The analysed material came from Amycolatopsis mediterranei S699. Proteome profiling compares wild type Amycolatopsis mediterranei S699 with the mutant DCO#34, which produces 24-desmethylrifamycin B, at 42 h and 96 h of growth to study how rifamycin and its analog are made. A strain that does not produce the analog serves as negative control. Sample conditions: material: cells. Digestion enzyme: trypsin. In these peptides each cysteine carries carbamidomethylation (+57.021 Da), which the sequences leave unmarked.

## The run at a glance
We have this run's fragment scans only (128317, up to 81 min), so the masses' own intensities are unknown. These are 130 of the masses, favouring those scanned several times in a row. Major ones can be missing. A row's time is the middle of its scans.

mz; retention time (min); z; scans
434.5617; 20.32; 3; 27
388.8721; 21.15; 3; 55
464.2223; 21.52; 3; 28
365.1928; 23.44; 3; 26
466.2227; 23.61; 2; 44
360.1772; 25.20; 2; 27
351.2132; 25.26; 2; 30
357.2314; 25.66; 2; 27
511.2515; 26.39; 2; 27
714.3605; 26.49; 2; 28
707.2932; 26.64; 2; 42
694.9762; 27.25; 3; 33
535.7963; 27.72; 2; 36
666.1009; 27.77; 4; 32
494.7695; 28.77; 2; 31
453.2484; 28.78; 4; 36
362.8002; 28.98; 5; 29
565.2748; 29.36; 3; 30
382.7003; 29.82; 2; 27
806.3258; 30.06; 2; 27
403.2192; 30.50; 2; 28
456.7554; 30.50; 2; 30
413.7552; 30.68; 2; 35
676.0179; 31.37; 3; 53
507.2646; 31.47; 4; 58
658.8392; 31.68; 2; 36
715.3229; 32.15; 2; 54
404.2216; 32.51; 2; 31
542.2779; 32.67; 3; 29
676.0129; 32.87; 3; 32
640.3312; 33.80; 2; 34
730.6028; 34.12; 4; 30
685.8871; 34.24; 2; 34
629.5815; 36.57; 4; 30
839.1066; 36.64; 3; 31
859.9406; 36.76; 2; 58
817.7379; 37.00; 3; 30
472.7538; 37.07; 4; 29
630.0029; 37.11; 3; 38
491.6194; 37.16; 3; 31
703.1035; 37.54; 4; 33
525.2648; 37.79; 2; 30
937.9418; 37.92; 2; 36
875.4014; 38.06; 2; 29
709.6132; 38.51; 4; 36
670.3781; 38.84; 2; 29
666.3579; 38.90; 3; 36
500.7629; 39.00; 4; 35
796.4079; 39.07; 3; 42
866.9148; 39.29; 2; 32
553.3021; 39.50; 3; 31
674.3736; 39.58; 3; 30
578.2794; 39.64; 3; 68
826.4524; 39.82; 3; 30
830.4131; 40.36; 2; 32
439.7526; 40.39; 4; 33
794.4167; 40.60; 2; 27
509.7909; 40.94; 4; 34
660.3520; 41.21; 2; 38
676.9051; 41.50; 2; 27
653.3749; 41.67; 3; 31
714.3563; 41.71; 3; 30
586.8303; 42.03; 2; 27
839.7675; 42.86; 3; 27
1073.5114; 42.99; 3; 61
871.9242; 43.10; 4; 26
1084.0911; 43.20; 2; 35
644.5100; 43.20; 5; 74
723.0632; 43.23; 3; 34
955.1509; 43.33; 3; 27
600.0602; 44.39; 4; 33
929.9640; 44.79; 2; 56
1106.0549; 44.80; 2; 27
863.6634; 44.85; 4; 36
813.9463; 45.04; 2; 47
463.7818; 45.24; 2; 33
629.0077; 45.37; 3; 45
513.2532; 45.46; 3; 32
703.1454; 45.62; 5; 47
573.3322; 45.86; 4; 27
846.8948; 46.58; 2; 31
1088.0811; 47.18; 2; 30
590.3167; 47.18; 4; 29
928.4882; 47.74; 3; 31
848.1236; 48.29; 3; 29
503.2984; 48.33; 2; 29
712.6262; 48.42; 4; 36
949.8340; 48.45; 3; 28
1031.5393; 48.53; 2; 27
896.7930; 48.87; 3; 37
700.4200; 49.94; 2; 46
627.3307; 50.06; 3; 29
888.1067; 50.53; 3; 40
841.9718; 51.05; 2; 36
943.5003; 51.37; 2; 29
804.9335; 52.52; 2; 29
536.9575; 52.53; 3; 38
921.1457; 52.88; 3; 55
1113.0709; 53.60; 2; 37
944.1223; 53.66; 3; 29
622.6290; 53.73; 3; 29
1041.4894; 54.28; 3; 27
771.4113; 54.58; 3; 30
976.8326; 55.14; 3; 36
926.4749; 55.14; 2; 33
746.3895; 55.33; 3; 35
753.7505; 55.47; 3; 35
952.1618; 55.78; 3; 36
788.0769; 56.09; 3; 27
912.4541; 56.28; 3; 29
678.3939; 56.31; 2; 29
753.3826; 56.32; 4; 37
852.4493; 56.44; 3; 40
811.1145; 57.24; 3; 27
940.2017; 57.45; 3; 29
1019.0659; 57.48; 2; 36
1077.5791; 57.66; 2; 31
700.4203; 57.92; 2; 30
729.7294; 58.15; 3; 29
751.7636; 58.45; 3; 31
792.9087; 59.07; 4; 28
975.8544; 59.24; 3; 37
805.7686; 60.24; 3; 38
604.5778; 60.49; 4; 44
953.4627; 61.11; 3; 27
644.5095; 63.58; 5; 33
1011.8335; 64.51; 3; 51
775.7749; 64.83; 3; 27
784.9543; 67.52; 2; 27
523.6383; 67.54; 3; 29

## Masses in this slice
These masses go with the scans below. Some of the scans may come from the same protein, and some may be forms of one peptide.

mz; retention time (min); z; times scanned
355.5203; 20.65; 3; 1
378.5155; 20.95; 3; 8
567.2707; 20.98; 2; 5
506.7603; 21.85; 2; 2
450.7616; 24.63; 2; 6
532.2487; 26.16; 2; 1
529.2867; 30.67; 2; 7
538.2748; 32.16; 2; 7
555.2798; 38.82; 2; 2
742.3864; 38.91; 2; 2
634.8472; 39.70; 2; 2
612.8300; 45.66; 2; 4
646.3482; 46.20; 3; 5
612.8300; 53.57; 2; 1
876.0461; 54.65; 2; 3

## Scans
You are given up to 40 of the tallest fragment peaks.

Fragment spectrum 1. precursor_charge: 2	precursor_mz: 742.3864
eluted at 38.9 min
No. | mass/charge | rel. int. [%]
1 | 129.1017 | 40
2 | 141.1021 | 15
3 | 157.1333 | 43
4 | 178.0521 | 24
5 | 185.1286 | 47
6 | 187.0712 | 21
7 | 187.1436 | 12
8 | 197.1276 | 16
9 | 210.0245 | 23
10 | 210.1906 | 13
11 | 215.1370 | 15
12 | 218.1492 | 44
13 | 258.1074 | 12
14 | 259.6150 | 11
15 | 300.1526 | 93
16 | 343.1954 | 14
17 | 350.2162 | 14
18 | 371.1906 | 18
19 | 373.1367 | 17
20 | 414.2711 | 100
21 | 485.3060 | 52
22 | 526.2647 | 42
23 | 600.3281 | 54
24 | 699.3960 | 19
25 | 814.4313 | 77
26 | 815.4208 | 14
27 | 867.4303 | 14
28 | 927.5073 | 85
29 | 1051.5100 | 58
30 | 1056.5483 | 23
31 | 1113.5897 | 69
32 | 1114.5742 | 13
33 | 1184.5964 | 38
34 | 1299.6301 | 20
Top candidate: LADAGELDVDAPVAK
Match probability: 0.99
Protein: Beta-lactamase class C (RAM_14575, A0A9R0NVI0)
Interpreted peaks: 218.1492 (y2) | 414.2711 (y4) | 485.3060 (y5) | 600.3281 (y6) | 699.3960 (y7) | 814.4313 (y8) | 927.5073 (y9) | 1056.5483 (y10) | 1113.5897 (y11) | 1184.5964 (y12) | 1299.6301 (y13) | 185.1286 (b2) | 300.1526 (b3) | 371.1906 (b4) | 129.1017 (y1-H2O) | 157.1333 (a2) | 343.1954 (a4) | 187.0712 (AD internal) | 197.1276 (PV internal) | 258.1074 (ADA internal)

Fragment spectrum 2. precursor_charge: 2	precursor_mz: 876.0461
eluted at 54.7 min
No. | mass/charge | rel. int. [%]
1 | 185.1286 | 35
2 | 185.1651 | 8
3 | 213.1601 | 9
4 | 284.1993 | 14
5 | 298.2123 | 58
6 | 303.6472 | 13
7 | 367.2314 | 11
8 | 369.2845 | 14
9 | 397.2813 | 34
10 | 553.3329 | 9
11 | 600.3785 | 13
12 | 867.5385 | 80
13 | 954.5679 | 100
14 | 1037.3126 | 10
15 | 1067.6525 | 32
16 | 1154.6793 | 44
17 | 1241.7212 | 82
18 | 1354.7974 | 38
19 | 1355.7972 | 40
Top candidate: LALVLSSISPAVGGVLVR
Match probability: 0.99
Protein: Mg-protoporphyrin IX chelatase (RAM_36195, A0A9R0P3V6)
Interpreted peaks: 600.3785 (y6) | 867.5385 (y9) | 954.5679 (y10) | 1067.6525 (y11) | 1154.6793 (y12) | 1241.7212 (y13) | 1354.7974 (y14) | 185.1286 (b2) | 298.2123 (b3) | 397.2813 (b4) | 369.2845 (a4) | 185.1651 (LV-CO internal) | 213.1601 (LV internal) | 1355.7972 (y14 iso1)

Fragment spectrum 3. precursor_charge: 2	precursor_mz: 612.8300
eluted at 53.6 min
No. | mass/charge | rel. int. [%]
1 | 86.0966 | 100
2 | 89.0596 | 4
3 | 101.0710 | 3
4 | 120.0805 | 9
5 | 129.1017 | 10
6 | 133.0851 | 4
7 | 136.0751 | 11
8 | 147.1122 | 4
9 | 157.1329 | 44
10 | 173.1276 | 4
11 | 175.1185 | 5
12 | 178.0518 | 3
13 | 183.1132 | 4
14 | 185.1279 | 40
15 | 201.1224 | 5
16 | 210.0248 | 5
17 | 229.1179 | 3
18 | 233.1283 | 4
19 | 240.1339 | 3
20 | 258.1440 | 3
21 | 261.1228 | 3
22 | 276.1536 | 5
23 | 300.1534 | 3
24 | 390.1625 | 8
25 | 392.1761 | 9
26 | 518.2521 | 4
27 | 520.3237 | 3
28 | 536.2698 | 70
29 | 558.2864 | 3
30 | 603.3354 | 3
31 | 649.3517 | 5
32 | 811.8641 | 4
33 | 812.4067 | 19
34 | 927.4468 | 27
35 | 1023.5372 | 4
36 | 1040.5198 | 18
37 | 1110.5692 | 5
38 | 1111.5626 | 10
Top candidate: LALDYLPYEK
Match probability: 0.99
Protein: Vitamin B12-dependent ribonucleotide reductase (RAM_12180, A0A9R0NUM4)
Interpreted peaks: 147.1122 (y1) | 276.1536 (y2) | 536.2698 (y4) | 649.3517 (y5) | 927.4468 (y7) | 1040.5198 (y8) | 1111.5626 (y9) | 185.1279 (b2) | 129.1017 (y1-H2O) | 258.1440 (y2-H2O) | 558.2864 (b5-H2O) | 157.1329 (a2) | 201.1224 (LD-CO internal) | 229.1179 (LD internal) | 233.1283 (PY-CO internal) | 261.1228 (PY internal) | 300.1534 (ALD internal) | 390.1625 (PYE internal) | 86.0966 (imm(L/I)) | 136.0751 (imm(Y))

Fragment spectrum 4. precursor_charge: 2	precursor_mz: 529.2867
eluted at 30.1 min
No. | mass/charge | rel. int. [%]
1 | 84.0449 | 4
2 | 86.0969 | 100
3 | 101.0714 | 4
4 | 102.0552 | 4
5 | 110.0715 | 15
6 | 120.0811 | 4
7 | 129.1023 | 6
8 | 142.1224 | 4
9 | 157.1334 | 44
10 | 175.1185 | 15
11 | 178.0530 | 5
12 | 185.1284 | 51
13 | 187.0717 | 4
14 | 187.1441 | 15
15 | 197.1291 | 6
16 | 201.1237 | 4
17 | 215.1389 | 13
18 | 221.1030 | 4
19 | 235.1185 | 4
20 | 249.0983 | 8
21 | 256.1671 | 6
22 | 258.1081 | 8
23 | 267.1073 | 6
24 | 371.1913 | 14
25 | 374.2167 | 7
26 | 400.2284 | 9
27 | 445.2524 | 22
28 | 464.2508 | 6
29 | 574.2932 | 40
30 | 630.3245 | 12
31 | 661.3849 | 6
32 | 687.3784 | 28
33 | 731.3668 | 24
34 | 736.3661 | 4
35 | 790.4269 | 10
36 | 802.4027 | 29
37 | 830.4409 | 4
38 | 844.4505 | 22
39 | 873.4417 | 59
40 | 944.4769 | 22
Top candidate: LAADIEAAQR
Match probability: 0.99
Protein: Mg-protoporphyrin IX chelatase (RAM_36195, A0A9R0P3V6)
Interpreted peaks: 175.1185 (y1) | 374.2167 (y3) | 445.2524 (y4) | 574.2932 (y5) | 687.3784 (y6) | 802.4027 (y7) | 873.4417 (y8) | 944.4769 (y9) | 185.1284 (b2) | 256.1671 (b3) | 371.1913 (b4) | 157.1334 (a2) | 187.0717 (AD internal) | 258.1081 (AAD internal) | 84.0449 (imm(E-H2O)) | 86.0969 (imm(L/I)) | 101.0714 (imm(Q)) | 102.0552 (imm(E))
Further peaks fit a co-eluting peptide: ITITTEPQR [z=2] - 215.1389 (b2) | 400.2284 (y3) | 630.3245 (y5) | 731.3668 (y6) | 844.4505 (y7)

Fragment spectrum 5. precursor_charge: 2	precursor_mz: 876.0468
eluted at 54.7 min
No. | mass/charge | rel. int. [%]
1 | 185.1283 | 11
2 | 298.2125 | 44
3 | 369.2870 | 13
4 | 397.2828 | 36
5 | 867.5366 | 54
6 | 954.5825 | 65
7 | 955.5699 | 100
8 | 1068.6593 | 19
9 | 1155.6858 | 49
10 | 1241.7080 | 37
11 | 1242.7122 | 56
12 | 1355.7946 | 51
Same precursor as scan 2 and at about the same time. Recurring here: scan 2's b2, b3, b4, y9, y10 and y13.
Top candidate: LALVLSSISPAVGGVLVR
Match probability: 0.90
Protein: Mg-protoporphyrin IX chelatase (RAM_36195, A0A9R0P3V6)
Interpreted peaks: 867.5366 (y9) | 954.5825 (y10) | 1241.7080 (y13) | 185.1283 (b2) | 298.2125 (b3) | 397.2828 (b4) | 369.2870 (a4) | 1242.7122 (y13 iso1)

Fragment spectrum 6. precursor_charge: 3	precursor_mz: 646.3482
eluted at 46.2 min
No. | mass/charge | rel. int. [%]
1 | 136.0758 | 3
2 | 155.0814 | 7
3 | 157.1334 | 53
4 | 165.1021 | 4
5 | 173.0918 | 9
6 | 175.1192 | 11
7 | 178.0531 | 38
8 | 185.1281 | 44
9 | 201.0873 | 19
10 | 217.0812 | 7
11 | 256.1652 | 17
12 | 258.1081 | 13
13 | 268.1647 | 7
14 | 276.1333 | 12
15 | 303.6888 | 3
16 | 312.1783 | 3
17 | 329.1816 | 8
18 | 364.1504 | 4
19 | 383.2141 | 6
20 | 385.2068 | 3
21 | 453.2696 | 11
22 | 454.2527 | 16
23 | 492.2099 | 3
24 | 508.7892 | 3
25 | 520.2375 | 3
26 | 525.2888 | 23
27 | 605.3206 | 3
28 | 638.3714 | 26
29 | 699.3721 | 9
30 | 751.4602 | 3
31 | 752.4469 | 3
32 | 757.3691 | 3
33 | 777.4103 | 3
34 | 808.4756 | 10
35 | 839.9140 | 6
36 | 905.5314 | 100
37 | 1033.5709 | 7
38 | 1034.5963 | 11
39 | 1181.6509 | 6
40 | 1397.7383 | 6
Top candidate: ALAEGVTDFQPGLLAAAHR
Match probability: 0.99
Protein: Mg-protoporphyrin IX chelatase (RAM_36195, A0A9R0P3V6)
Interpreted peaks: 175.1192 (y1) | 312.1783 (y2) | 383.2141 (y3) | 454.2527 (y4) | 525.2888 (y5) | 638.3714 (y6) | 751.4602 (y7) | 808.4756 (y8) | 905.5314 (y9) | 453.2696 (y9^2+) | 185.1281 (b2) | 256.1652 (b3) | 385.2068 (b4) | 757.3691 (b8) | 508.7892 (y10-NH3^2+) | 157.1334 (a2) | 155.0814 (PG internal) | 173.0918 (AE-CO internal) | 201.0873 (AE internal) | 217.0812 (TD internal) | 258.1081 (AEG internal) | 268.1647 (PGL internal) | 276.1333 (FQ internal) | 364.1504 (TDF internal) | 492.2099 (TDFQ internal)

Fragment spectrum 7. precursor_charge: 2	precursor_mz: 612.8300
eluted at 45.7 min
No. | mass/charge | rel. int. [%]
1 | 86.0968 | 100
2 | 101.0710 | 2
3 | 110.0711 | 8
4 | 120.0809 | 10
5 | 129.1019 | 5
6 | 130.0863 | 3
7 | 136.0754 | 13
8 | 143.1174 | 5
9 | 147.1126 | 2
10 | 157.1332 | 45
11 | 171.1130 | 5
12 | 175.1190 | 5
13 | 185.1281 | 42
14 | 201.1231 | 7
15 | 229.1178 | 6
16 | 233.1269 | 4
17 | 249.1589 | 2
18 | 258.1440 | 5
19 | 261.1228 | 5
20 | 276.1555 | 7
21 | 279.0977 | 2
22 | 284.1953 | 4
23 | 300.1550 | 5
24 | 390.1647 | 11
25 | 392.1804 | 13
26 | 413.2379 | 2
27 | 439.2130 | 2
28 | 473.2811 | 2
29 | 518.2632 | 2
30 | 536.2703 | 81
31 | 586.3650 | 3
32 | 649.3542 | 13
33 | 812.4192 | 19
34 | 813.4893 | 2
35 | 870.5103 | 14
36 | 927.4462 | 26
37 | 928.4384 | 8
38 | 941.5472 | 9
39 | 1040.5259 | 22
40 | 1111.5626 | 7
The same precursor as scan 3, but 8 min earlier. The peaks in common include scan 3's b2, y1, y2, y4, y5, y7, y8 and y9.
Top candidate: LALDYLPYEK
Match probability: 0.99
Protein: Vitamin B12-dependent ribonucleotide reductase (RAM_12180, A0A9R0NUM4)
Interpreted peaks: 147.1126 (y1) | 276.1555 (y2) | 439.2130 (y3) | 536.2703 (y4) | 649.3542 (y5) | 812.4192 (y6) | 927.4462 (y7) | 1040.5259 (y8) | 1111.5626 (y9) | 185.1281 (b2) | 413.2379 (b4) | 129.1019 (y1-H2O) | 130.0863 (y1-NH3) | 258.1440 (y2-H2O) | 518.2632 (y4-H2O) | 157.1332 (a2) | 201.1231 (LD-CO internal) | 229.1178 (LD internal) | 233.1269 (PY-CO internal) | 261.1228 (PY internal) | 279.0977 (DY internal) | 300.1550 (ALD internal) | 390.1647 (PYE internal) | 392.1804 (LDY internal) | 86.0968 (imm(L/I)) | 136.0754 (imm(Y))

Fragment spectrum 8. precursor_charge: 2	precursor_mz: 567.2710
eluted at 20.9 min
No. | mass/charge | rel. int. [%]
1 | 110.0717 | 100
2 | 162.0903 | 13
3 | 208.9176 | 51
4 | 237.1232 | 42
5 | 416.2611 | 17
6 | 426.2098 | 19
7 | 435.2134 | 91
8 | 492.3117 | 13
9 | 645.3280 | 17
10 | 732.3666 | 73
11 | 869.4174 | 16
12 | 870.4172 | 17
Top candidate: TYHSNDAAVR
Match probability: 0.90
Protein: Vitamin B12-dependent ribonucleotide reductase (RAM_12180, A0A9R0NUM4)
Interpreted peaks: 416.2611 (y4) | 645.3280 (y6) | 732.3666 (y7) | 869.4174 (y8) | 435.2134 (y8^2+) | 426.2098 (y8-H2O^2+) | 237.1232 (a2) | 110.0717 (imm(H)) | 870.4172 (y8 iso1)

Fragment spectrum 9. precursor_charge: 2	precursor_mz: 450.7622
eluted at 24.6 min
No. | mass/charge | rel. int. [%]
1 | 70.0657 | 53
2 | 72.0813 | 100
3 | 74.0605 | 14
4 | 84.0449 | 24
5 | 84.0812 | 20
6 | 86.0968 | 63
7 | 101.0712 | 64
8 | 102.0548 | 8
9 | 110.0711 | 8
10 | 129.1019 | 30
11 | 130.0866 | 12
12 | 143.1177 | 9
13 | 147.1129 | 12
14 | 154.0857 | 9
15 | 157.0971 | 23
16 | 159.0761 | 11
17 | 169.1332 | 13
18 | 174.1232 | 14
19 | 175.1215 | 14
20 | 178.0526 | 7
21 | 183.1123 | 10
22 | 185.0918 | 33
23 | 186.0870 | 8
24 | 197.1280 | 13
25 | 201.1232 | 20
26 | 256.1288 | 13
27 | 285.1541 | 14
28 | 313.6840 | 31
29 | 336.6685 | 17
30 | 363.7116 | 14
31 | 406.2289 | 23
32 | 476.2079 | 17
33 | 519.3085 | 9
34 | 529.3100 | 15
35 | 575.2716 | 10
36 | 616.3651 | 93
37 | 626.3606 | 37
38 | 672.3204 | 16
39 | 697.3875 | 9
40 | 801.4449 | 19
Top candidate: VGQPLSTAK
Match probability: 0.99
Protein: Vitamin B12-dependent ribonucleotide reductase (RAM_12180, A0A9R0NUM4)
Interpreted peaks: 147.1129 (y1) | 406.2289 (y4) | 519.3085 (y5) | 616.3651 (y6) | 801.4449 (y8) | 157.0971 (b2) | 285.1541 (b3) | 130.0866 (y1-NH3) | 201.1232 (y2-NH3) | 363.7116 (y7-H2O^2+) | 129.1019 (a2) | 186.0870 (GQ internal) | 70.0657 (imm(P)) | 72.0813 (imm(V)) | 74.0605 (imm(T)) | 84.0449 (imm(Q-NH3)) | 84.0812 (imm(K-NH3)) | 86.0968 (imm(L/I)) | 101.0712 (imm(Q))

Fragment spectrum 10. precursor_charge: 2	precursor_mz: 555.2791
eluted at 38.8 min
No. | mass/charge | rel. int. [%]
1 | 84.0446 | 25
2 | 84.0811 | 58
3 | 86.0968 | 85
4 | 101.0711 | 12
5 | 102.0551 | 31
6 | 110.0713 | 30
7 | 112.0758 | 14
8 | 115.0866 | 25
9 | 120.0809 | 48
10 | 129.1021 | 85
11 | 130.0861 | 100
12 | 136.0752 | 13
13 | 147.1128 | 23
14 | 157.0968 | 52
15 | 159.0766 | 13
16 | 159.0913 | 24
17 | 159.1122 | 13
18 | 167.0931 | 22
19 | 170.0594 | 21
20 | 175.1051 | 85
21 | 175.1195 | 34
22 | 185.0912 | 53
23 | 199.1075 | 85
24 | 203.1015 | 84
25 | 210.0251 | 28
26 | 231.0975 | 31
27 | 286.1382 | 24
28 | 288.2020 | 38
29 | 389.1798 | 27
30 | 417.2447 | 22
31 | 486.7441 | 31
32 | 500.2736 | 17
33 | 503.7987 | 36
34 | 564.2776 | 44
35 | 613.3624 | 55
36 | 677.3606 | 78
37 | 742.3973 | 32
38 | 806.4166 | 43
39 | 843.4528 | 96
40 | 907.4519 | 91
Top candidate: TTTELM(ox)ELR
Match probability: 0.99
Protein: Vitamin B12-dependent ribonucleotide reductase (RAM_12180, A0A9R0NUM4)
Interpreted peaks: 175.1195 (y1) | 288.2020 (y2) | 417.2447 (y3) | 564.2776 (y4) | 677.3606 (y5) | 806.4166 (y6) | 907.4519 (y7) | 203.1015 (b2) | 613.3624 (y5-CH4SO) | 843.4528 (y7-CH4SO) | 185.0912 (b2-H2O) | 286.1382 (b3-H2O) | 175.1051 (a2) | 84.0446 (imm(E-H2O)) | 86.0968 (imm(L/I)) | 102.0551 (imm(E))

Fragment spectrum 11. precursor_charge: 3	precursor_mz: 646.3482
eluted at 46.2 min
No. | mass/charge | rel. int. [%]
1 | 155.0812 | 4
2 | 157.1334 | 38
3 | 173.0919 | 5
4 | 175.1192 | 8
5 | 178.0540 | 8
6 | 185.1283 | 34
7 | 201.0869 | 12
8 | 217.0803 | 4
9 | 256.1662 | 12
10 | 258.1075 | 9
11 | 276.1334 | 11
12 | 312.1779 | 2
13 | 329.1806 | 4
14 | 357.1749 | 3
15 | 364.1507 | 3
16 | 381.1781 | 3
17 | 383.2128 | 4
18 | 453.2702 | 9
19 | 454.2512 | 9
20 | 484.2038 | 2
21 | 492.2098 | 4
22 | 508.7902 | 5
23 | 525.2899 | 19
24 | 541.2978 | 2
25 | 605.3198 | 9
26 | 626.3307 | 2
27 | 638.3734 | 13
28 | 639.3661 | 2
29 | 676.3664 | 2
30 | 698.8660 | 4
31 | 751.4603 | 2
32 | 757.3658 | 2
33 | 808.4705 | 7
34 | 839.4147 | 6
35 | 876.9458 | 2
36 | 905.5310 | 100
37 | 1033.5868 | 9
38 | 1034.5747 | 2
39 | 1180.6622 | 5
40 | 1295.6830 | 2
The same precursor as scan 6 and at about the same time. Recurring here: that scan's y3, y4, y5, y6, y7, y8, y9 and y9^2+.
Top candidate: ALAEGVTDFQPGLLAAAHR
Match probability: 0.99
Protein: Mg-protoporphyrin IX chelatase (RAM_36195, A0A9R0P3V6)
Interpreted peaks: 175.1192 (y1) | 312.1779 (y2) | 383.2128 (y3) | 454.2512 (y4) | 525.2899 (y5) | 638.3734 (y6) | 751.4603 (y7) | 808.4705 (y8) | 905.5310 (y9) | 453.2702 (y9^2+) | 1033.5868 (y10) | 1180.6622 (y11) | 1295.6830 (y12) | 698.8660 (y13^2+) | 876.9458 (y17^2+) | 185.1283 (b2) | 256.1662 (b3) | 541.2978 (b6) | 757.3658 (b8) | 508.7902 (y10-NH3^2+) | 157.1334 (a2) | 155.0812 (PG internal) | 173.0919 (AE-CO internal) | 201.0869 (AE internal) | 217.0803 (TD internal) | 258.1075 (AEG internal) | 276.1334 (FQ internal) | 357.1749 (AEGV internal) | 364.1507 (TDF internal) | 492.2098 (TDFQ internal)

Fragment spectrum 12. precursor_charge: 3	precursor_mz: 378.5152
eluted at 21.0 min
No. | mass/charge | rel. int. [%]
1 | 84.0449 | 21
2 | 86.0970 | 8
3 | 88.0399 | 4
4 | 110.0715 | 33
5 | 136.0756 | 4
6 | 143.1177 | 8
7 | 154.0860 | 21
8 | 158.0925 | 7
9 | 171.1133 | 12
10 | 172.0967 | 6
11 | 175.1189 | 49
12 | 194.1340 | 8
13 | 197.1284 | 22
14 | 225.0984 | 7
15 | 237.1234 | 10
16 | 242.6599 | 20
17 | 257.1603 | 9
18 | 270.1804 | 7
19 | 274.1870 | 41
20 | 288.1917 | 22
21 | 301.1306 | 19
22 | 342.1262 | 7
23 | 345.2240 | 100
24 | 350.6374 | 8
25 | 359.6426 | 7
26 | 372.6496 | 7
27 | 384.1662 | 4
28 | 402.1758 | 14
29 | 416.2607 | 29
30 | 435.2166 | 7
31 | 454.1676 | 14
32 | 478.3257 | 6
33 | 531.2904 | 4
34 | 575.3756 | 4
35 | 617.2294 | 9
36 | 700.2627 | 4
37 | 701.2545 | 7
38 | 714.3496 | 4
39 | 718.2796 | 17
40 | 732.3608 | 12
Same neutral mass as scan 8, in a different charge state and at about the same time. The peaks in common include that scan's y4, y7 and y8^2+.
Top candidate: TYHSNDAAVR
Match probability: 0.99
Protein: Vitamin B12-dependent ribonucleotide reductase (RAM_12180, A0A9R0NUM4)
Interpreted peaks: 175.1189 (y1) | 274.1870 (y2) | 345.2240 (y3) | 416.2607 (y4) | 531.2904 (y5) | 732.3608 (y7) | 435.2166 (y8^2+) | 402.1758 (b3) | 718.2796 (b6) | 359.6426 (b6^2+) | 158.0925 (y1-NH3) | 257.1603 (y2-NH3) | 714.3496 (y7-H2O) | 384.1662 (b3-H2O) | 700.2627 (b6-H2O) | 701.2545 (b6-NH3) | 350.6374 (b6-H2O^2+) | 237.1234 (a2) | 143.1177 (AV-CO internal) | 171.1133 (AV internal) | 225.0984 (HS internal) | 301.1306 (YH internal) | 454.1676 (HSND internal) | 88.0399 (imm(D)) | 110.0715 (imm(H)) | 136.0756 (imm(Y))

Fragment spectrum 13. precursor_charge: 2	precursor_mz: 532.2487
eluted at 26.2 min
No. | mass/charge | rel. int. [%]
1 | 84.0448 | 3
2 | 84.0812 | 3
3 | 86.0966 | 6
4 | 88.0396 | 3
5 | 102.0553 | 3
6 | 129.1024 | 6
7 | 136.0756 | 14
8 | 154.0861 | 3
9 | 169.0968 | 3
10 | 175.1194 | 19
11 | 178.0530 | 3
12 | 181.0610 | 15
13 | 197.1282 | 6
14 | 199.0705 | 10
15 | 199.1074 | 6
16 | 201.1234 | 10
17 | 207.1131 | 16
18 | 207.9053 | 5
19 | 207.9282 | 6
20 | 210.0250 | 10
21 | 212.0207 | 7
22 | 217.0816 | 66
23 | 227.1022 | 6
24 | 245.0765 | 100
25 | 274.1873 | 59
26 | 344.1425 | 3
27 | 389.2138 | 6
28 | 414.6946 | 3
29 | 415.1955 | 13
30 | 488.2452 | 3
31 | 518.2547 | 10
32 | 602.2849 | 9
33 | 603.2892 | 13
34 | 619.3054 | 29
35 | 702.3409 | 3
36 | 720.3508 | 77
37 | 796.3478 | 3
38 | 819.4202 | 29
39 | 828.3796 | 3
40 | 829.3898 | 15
Top candidate: DEVTTEDVR
Match probability: 0.99
Protein: Mg-protoporphyrin IX chelatase (RAM_36195, A0A9R0P3V6)
Interpreted peaks: 175.1194 (y1) | 274.1873 (y2) | 389.2138 (y3) | 518.2547 (y4) | 619.3054 (y5) | 720.3508 (y6) | 819.4202 (y7) | 245.0765 (b2) | 344.1425 (b3) | 702.3409 (y6-H2O) | 88.0396 (a1) | 217.0816 (a2) | 201.1234 (VT internal) | 84.0448 (imm(E-H2O)) | 102.0553 (imm(E))

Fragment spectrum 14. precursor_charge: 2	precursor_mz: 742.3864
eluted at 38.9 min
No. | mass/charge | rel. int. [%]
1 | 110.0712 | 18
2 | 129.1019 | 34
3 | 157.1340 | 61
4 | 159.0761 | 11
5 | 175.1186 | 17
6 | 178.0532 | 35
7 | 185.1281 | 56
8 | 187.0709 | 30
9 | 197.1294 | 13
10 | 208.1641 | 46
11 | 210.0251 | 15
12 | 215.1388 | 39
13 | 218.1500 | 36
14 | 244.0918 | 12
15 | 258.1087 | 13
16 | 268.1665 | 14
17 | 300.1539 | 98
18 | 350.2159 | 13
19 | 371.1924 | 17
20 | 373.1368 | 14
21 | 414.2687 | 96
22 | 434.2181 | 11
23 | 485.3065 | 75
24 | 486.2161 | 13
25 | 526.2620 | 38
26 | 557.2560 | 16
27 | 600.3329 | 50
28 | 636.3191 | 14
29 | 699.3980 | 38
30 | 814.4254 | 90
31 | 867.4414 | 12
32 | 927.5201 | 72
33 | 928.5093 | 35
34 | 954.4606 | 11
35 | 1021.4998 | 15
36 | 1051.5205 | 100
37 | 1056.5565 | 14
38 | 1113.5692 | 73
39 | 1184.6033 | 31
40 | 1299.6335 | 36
The same precursor as scan 1 and at about the same time. Recurring here: that scan's y6, y7, y8, y9, y10, y11, y12 and y13.
Top candidate: LADAGELDVDAPVAK
Match probability: 0.99
Protein: Beta-lactamase class C (RAM_14575, A0A9R0NVI0)
Interpreted peaks: 218.1500 (y2) | 414.2687 (y4) | 485.3065 (y5) | 600.3329 (y6) | 699.3980 (y7) | 814.4254 (y8) | 927.5201 (y9) | 1056.5565 (y10) | 1113.5692 (y11) | 1184.6033 (y12) | 1299.6335 (y13) | 185.1281 (b2) | 300.1539 (b3) | 371.1924 (b4) | 557.2560 (b6) | 129.1019 (y1-H2O) | 157.1340 (a2) | 159.0761 (AD-CO internal) | 187.0709 (AD internal) | 197.1294 (PV internal) | 244.0918 (DAG internal) | 258.1087 (ADA internal) | 268.1665 (APV internal) | 373.1368 (DAGE internal)

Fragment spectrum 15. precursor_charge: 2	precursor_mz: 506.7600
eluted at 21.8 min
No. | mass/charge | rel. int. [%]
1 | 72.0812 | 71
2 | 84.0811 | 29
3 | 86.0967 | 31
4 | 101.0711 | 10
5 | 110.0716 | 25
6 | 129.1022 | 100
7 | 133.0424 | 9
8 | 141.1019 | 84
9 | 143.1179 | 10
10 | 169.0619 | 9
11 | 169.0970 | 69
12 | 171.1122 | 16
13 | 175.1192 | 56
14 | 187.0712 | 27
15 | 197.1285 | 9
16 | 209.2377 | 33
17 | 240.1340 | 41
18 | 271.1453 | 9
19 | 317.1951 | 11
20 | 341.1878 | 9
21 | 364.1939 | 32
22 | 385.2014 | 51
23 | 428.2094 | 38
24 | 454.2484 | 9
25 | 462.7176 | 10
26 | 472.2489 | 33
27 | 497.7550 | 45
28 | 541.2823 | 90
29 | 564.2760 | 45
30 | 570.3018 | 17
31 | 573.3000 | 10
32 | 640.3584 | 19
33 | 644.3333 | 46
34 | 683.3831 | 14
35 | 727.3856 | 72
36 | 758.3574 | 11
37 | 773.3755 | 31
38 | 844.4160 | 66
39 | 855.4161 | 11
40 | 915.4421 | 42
Top candidate: EGVSVSHAAR
Match probability: 0.95
Protein: Mg-protoporphyrin IX chelatase (RAM_36195, A0A9R0P3V6)
Interpreted peaks: 175.1192 (y1) | 317.1951 (y3) | 454.2484 (y4) | 541.2823 (y5) | 271.1453 (y5^2+) | 640.3584 (y6) | 727.3856 (y7) | 364.1939 (y7^2+) | 187.0712 (b2) | 472.2489 (b5) | 169.0619 (b2-H2O) | 497.7550 (p-H2O^2+) | 72.0812 (imm(V)) | 110.0716 (imm(H))
Further peaks fit a co-eluting peptide: PAAEATPAER [z=2] - 169.0970 (b2) | 240.1340 (b3) | 573.3000 (y5) | 644.3333 (y6) | 773.3755 (y7) | 844.4160 (y8)

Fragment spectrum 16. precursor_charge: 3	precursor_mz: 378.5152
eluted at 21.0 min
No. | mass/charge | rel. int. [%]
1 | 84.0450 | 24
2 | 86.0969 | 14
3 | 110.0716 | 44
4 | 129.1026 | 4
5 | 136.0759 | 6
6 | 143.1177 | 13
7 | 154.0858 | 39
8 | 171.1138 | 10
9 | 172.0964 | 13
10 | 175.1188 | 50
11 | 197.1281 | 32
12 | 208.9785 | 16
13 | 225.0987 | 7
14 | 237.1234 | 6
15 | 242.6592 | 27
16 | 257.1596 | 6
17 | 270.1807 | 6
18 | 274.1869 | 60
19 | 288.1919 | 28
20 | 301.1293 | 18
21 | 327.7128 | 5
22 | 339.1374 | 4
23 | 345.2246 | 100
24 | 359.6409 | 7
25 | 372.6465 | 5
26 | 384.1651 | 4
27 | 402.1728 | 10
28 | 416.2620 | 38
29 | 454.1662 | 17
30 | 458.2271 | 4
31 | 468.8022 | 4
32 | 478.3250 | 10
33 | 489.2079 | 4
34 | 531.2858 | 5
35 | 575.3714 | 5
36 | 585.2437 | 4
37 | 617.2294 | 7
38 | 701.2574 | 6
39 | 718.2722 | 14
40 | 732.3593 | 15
Same precursor as scan 12 and at about the same time. Recurring here: that scan's b6, b6^2+, y1, y2, y3, y4, y5 and y7.
Top candidate: TYHSNDAAVR
Match probability: 0.99
Protein: Vitamin B12-dependent ribonucleotide reductase (RAM_12180, A0A9R0NUM4)
Interpreted peaks: 175.1188 (y1) | 274.1869 (y2) | 345.2246 (y3) | 416.2620 (y4) | 531.2858 (y5) | 732.3593 (y7) | 402.1728 (b3) | 489.2079 (b4) | 718.2722 (b6) | 359.6409 (b6^2+) | 257.1596 (y2-NH3) | 384.1651 (b3-H2O) | 585.2437 (b5-H2O) | 701.2574 (b6-NH3) | 237.1234 (a2) | 143.1177 (AV-CO internal) | 171.1138 (AV internal) | 225.0987 (HS internal) | 301.1293 (YH internal) | 339.1374 (HSN internal) | 454.1662 (HSND internal) | 110.0716 (imm(H)) | 136.0759 (imm(Y))

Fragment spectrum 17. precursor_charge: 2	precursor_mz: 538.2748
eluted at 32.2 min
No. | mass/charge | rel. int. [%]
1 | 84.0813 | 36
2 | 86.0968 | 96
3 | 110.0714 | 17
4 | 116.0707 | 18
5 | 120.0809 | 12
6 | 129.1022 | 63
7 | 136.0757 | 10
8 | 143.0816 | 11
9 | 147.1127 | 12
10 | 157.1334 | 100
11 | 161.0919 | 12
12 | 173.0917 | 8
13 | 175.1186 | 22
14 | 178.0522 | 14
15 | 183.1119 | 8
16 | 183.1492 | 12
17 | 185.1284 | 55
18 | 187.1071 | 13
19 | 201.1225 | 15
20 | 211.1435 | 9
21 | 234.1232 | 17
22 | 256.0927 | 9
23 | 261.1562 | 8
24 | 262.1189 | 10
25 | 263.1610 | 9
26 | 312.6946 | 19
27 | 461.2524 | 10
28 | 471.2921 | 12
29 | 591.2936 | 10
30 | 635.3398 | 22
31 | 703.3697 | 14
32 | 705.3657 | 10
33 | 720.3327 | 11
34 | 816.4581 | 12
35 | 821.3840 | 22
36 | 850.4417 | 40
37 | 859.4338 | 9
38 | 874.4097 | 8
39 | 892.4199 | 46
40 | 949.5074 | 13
Top candidate: ALATEEWQK
Match probability: 0.90
Protein: Vitamin B12-dependent ribonucleotide reductase (RAM_12180, A0A9R0NUM4)
Interpreted peaks: 147.1127 (y1) | 461.2524 (y3) | 185.1284 (b2) | 129.1022 (y1-H2O) | 874.4097 (y7-NH3) | 157.1334 (a2) | 84.0813 (imm(K-NH3)) | 86.0968 (imm(L/I))

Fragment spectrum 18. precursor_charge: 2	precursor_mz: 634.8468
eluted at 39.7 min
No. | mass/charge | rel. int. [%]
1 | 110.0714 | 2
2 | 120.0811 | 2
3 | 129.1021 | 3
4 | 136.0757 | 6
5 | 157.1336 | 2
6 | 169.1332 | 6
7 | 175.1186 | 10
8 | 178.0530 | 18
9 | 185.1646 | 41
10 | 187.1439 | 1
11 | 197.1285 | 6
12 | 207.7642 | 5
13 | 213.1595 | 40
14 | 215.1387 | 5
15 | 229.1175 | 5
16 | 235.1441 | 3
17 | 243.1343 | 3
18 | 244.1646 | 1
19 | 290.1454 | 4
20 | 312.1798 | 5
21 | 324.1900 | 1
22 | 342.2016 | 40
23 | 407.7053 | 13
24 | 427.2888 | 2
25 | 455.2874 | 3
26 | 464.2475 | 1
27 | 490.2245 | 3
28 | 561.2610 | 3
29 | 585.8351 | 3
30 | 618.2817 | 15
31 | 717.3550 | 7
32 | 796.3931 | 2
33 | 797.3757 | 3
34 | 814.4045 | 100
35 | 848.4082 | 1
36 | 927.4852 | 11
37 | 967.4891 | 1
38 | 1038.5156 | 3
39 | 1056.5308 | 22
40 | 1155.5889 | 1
Top candidate: LVELPVGAAEDR
Match probability: 0.99
Protein: Mg-protoporphyrin IX chelatase (RAM_36195, A0A9R0P3V6)
Interpreted peaks: 175.1186 (y1) | 290.1454 (y2) | 490.2245 (y4) | 561.2610 (y5) | 618.2817 (y6) | 717.3550 (y7) | 814.4045 (y8) | 407.7053 (y8^2+) | 927.4852 (y9) | 464.2475 (y9^2+) | 1056.5308 (y10) | 1155.5889 (y11) | 213.1595 (b2) | 342.2016 (b3) | 455.2874 (b4) | 796.3931 (y8-H2O) | 797.3757 (y8-NH3) | 1038.5156 (y10-H2O) | 324.1900 (b3-H2O) | 185.1646 (a2) | 427.2888 (a4) | 169.1332 (PV-CO internal) | 197.1285 (PV internal) | 215.1387 (EL-CO internal) | 229.1175 (VE internal) | 243.1343 (EL internal)

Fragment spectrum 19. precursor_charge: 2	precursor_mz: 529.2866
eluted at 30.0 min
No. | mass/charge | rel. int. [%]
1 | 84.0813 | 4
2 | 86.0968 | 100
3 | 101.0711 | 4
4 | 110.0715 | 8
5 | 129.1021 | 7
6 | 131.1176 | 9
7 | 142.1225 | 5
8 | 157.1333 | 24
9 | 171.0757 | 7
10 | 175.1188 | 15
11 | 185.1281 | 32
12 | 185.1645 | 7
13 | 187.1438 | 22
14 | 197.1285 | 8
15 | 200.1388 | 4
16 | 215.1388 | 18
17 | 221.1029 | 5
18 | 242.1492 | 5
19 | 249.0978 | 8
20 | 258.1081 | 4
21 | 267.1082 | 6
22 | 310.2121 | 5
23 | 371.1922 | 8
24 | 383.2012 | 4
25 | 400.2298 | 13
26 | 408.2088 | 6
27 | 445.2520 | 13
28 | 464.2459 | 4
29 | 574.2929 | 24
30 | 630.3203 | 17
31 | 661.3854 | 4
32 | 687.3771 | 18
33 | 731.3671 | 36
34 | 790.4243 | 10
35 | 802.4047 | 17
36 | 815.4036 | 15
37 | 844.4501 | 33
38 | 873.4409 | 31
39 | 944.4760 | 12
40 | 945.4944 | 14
Same precursor as scan 4 and at about the same time. Shared peaks include that scan's b4, y1, y4, y5, y6, y7, y8 and y9.
Top candidate: LAADIEAAQR
Match probability: 0.99
Protein: Mg-protoporphyrin IX chelatase (RAM_36195, A0A9R0P3V6)
Interpreted peaks: 175.1188 (y1) | 445.2520 (y4) | 574.2929 (y5) | 687.3771 (y6) | 802.4047 (y7) | 873.4409 (y8) | 944.4760 (y9) | 185.1281 (b2) | 371.1922 (b4) | 157.1333 (a2) | 258.1081 (AAD internal) | 86.0968 (imm(L/I)) | 101.0711 (imm(Q))
Further peaks fit a co-eluting peptide: ITITTEPQR [z=2] - 215.1388 (b2) | 400.2298 (y3) | 630.3203 (y5) | 731.3671 (y6) | 844.4501 (y7) | 945.4944 (y8)

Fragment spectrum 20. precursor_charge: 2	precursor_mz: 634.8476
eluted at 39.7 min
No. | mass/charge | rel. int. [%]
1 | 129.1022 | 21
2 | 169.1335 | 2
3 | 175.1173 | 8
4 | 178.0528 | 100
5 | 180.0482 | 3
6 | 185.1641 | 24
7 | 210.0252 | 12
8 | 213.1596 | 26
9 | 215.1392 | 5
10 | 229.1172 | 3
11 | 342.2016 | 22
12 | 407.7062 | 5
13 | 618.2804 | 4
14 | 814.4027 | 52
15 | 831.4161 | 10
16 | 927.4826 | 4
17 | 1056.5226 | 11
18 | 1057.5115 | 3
The same precursor as scan 18 and at about the same time. The peaks in common include that scan's b2, b3, y1, y6, y8, y8^2+, y9 and y10.
Top candidate: LVELPVGAAEDR
Match probability: 0.90
Protein: Mg-protoporphyrin IX chelatase (RAM_36195, A0A9R0P3V6)
Interpreted peaks: 175.1173 (y1) | 618.2804 (y6) | 814.4027 (y8) | 407.7062 (y8^2+) | 927.4826 (y9) | 1056.5226 (y10) | 213.1596 (b2) | 342.2016 (b3) | 185.1641 (a2) | 229.1172 (VE internal)

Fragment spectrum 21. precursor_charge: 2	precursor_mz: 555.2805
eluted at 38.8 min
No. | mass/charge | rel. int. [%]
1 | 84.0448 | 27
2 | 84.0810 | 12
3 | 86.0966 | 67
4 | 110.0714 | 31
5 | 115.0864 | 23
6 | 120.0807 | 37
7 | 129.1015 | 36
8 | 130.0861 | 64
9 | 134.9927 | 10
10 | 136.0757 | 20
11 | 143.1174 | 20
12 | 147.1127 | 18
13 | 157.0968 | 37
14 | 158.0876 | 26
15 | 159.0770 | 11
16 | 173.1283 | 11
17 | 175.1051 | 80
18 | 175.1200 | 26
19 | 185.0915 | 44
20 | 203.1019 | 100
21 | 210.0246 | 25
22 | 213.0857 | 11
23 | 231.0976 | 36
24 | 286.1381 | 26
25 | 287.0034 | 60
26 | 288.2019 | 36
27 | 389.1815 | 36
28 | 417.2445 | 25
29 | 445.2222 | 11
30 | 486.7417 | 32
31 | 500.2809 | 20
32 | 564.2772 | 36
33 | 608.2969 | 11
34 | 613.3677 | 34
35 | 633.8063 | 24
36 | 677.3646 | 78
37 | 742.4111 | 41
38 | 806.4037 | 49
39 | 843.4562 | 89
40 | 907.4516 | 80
Same precursor as scan 10 and at about the same time. Shared peaks include that scan's b2, y1, y2, y3, y4, y5, y6 and y7.
Top candidate: TTTELM(ox)ELR
Match probability: 0.99
Protein: Vitamin B12-dependent ribonucleotide reductase (RAM_12180, A0A9R0NUM4)
Interpreted peaks: 175.1200 (y1) | 288.2019 (y2) | 417.2445 (y3) | 564.2772 (y4) | 677.3646 (y5) | 806.4037 (y6) | 907.4516 (y7) | 203.1019 (b2) | 500.2809 (y4-CH4SO) | 613.3677 (y5-CH4SO) | 742.4111 (y6-CH4SO) | 843.4562 (y7-CH4SO) | 445.2222 (y7-H2O^2+) | 185.0915 (b2-H2O) | 286.1381 (b3-H2O) | 175.1051 (a2) | 213.0857 (TE-H2O internal) | 231.0976 (TE internal) | 84.0448 (imm(E-H2O)) | 86.0966 (imm(L/I))

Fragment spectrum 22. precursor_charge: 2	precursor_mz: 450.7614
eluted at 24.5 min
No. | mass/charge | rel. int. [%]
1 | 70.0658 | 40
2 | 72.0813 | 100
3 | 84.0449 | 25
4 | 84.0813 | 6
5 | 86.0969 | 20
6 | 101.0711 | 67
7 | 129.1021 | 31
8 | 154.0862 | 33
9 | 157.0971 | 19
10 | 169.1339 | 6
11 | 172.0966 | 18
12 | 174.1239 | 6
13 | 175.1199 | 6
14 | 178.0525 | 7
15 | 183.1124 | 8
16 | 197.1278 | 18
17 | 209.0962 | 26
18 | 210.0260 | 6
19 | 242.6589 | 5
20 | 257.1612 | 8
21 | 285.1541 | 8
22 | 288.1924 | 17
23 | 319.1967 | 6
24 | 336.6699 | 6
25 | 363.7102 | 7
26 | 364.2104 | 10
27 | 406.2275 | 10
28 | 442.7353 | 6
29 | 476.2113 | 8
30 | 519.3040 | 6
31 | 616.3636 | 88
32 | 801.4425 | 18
The same precursor as scan 9 and at about the same time. The peaks in common include scan 9's b2, b3, y4, y6 and y8.
Top candidate: VGQPLSTAK
Match probability: 0.99
Protein: Vitamin B12-dependent ribonucleotide reductase (RAM_12180, A0A9R0NUM4)
Interpreted peaks: 319.1967 (y3) | 406.2275 (y4) | 616.3636 (y6) | 801.4425 (y8) | 157.0971 (b2) | 285.1541 (b3) | 363.7102 (y7-H2O^2+) | 129.1021 (a2) | 257.1612 (a3) | 70.0658 (imm(P)) | 72.0813 (imm(V)) | 84.0449 (imm(Q-NH3)) | 84.0813 (imm(K-NH3)) | 86.0969 (imm(L/I)) | 101.0711 (imm(Q))

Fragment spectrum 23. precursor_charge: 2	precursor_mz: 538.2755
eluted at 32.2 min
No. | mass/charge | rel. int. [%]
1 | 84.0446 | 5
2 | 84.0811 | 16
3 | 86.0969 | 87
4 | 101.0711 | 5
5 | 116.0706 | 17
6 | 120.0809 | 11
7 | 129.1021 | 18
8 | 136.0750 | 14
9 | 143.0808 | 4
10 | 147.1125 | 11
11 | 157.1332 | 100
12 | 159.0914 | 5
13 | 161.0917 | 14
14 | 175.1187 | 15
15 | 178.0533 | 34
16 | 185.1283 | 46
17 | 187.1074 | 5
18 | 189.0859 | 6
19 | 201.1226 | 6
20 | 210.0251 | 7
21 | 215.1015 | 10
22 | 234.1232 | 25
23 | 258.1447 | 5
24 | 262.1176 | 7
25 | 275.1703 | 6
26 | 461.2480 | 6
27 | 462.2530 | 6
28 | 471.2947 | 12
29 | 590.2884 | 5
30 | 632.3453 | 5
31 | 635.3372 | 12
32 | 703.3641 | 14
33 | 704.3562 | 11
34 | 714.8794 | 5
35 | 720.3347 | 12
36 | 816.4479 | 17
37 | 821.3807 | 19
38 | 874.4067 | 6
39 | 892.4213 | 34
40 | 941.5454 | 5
The same precursor as scan 17 and at about the same time. The peaks in common include scan 17's b2, y1 and y3.
Top candidate: ALATEEWQK
Match probability: 0.99
Protein: Vitamin B12-dependent ribonucleotide reductase (RAM_12180, A0A9R0NUM4)
Interpreted peaks: 147.1125 (y1) | 275.1703 (y2) | 461.2480 (y3) | 590.2884 (y4) | 185.1283 (b2) | 129.1021 (y1-H2O) | 258.1447 (y2-NH3) | 157.1332 (a2) | 84.0446 (imm(E-H2O)) | 84.0811 (imm(K-NH3)) | 86.0969 (imm(L/I)) | 101.0711 (imm(Q)) | 159.0914 (imm(W))

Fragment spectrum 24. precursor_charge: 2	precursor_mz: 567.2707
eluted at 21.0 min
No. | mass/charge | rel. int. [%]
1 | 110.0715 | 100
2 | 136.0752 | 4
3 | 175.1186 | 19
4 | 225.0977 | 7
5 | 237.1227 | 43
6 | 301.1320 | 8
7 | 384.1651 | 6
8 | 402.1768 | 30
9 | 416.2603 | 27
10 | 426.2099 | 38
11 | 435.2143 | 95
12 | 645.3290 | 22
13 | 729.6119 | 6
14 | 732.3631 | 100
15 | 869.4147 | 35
Same precursor as scan 8 and at about the same time. Shared peaks include that scan's y4, y6, y7, y8 and y8^2+.
Top candidate: TYHSNDAAVR
Match probability: 0.99
Protein: Vitamin B12-dependent ribonucleotide reductase (RAM_12180, A0A9R0NUM4)
Interpreted peaks: 175.1186 (y1) | 416.2603 (y4) | 645.3290 (y6) | 732.3631 (y7) | 869.4147 (y8) | 435.2143 (y8^2+) | 402.1768 (b3) | 426.2099 (y8-H2O^2+) | 384.1651 (b3-H2O) | 237.1227 (a2) | 225.0977 (HS internal) | 110.0715 (imm(H)) | 136.0752 (imm(Y))

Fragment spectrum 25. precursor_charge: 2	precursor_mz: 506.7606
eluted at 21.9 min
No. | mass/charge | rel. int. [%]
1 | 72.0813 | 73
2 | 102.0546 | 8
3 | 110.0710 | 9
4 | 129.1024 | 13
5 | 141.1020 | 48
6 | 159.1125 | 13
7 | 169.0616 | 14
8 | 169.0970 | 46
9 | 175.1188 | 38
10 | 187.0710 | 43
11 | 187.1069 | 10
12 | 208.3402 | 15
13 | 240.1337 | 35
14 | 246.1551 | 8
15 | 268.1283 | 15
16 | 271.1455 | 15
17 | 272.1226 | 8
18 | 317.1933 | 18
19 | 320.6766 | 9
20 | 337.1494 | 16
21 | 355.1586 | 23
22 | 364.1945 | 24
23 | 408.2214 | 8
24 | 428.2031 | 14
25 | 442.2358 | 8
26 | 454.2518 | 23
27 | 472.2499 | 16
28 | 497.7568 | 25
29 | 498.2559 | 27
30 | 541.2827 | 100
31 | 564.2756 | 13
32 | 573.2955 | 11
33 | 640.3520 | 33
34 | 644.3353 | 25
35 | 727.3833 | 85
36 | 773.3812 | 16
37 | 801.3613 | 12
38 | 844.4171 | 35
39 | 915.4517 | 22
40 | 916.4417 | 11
Same precursor as scan 15 and at about the same time. Shared peaks include that scan's y1, y3, y4, y5, y5^2+, y6, y7 and y7^2+.
Top candidate: EGVSVSHAAR
Match probability: 0.99
Protein: Mg-protoporphyrin IX chelatase (RAM_36195, A0A9R0P3V6)
Interpreted peaks: 175.1188 (y1) | 246.1551 (y2) | 317.1933 (y3) | 454.2518 (y4) | 541.2827 (y5) | 271.1455 (y5^2+) | 640.3520 (y6) | 320.6766 (y6^2+) | 727.3833 (y7) | 364.1945 (y7^2+) | 442.2358 (y9^2+) | 187.0710 (b2) | 169.0616 (b2-H2O) | 268.1283 (b3-H2O) | 355.1586 (b4-H2O) | 102.0546 (a1) | 497.7568 (p-H2O^2+) | 159.1125 (VS-CO internal) | 169.0970 (VS-H2O internal) | 187.1069 (VS internal) | 72.0813 (imm(V)) | 110.0710 (imm(H)) | 498.2559 (p-H2O^2+ iso1)

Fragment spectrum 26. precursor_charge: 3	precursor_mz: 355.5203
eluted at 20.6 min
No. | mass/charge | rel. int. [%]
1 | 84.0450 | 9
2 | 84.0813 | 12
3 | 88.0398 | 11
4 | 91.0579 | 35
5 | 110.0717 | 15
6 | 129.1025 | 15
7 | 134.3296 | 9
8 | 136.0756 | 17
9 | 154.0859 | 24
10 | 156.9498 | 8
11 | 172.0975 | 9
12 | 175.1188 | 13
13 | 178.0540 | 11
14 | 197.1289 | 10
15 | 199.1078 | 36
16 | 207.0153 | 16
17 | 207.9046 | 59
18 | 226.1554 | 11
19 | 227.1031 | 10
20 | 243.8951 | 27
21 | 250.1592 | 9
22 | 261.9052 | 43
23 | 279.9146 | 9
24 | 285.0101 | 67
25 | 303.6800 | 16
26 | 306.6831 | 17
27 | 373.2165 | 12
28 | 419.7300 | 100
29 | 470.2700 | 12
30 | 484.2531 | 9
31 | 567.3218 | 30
Top candidate: PEPESRPPR
Match probability: 0.98
Protein: TetR family transcriptional regulator (RAM_19420, A0A9R0NXH7)
Interpreted peaks: 175.1188 (y1) | 306.6831 (y5^2+) | 419.7300 (y7^2+) | 484.2531 (y8^2+) | 227.1031 (b2) | 199.1078 (a2) | 84.0450 (imm(E-H2O))

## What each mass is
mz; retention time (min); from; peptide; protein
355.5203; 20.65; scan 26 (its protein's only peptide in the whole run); PEPESRPPR; TetR family transcriptional regulator (A0A9R0NXH7) (rests on one peptide)
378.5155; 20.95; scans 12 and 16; TYHSNDAAVR; Vitamin B12-dependent ribonucleotide reductase (A0A9R0NUM4)
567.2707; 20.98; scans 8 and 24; TYHSNDAAVR; Vitamin B12-dependent ribonucleotide reductase (A0A9R0NUM4)
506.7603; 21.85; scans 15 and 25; EGVSVSHAAR; Mg-protoporphyrin IX chelatase (A0A9R0P3V6)
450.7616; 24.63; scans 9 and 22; VGQPLSTAK; Vitamin B12-dependent ribonucleotide reductase (A0A9R0NUM4)
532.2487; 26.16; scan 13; DEVTTEDVR; Mg-protoporphyrin IX chelatase (A0A9R0P3V6)
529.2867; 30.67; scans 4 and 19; LAADIEAAQR; Mg-protoporphyrin IX chelatase (A0A9R0P3V6)
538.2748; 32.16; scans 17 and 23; ALATEEWQK; Vitamin B12-dependent ribonucleotide reductase (A0A9R0NUM4)
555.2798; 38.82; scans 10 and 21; TTTELM(ox)ELR; Vitamin B12-dependent ribonucleotide reductase (A0A9R0NUM4)
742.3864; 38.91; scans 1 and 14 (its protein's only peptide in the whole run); LADAGELDVDAPVAK; Beta-lactamase class C (A0A9R0NVI0) (rests on one peptide)
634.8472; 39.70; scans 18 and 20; LVELPVGAAEDR; Mg-protoporphyrin IX chelatase (A0A9R0P3V6)
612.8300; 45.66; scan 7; LALDYLPYEK; Vitamin B12-dependent ribonucleotide reductase (A0A9R0NUM4)
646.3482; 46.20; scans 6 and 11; ALAEGVTDFQPGLLAAAHR; Mg-protoporphyrin IX chelatase (A0A9R0P3V6)
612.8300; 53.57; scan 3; LALDYLPYEK; Vitamin B12-dependent ribonucleotide reductase (A0A9R0NUM4)
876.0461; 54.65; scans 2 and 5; LALVLSSISPAVGGVLVR; Mg-protoporphyrin IX chelatase (A0A9R0P3V6)

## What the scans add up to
- Scans 2, 4, 5, 6, 11, 13, 15, 18, 19, 20 and 25: 6 peptides of Mg-protoporphyrin IX chelatase (RAM_36195, A0A9R0P3V6). These scans cover residues 17-34, 91-102, 112-130, 163-172, 237-246 and 293-301 of its 646 residues.
- Scans 3, 7, 8, 9, 10, 12, 16, 17, 21, 22, 23 and 24: 5 peptides of Vitamin B12-dependent ribonucleotide reductase (RAM_12180, A0A9R0NUM4). These scans cover residues 512-530, 699-707, 830-839 and 893-901 of its 937 residues.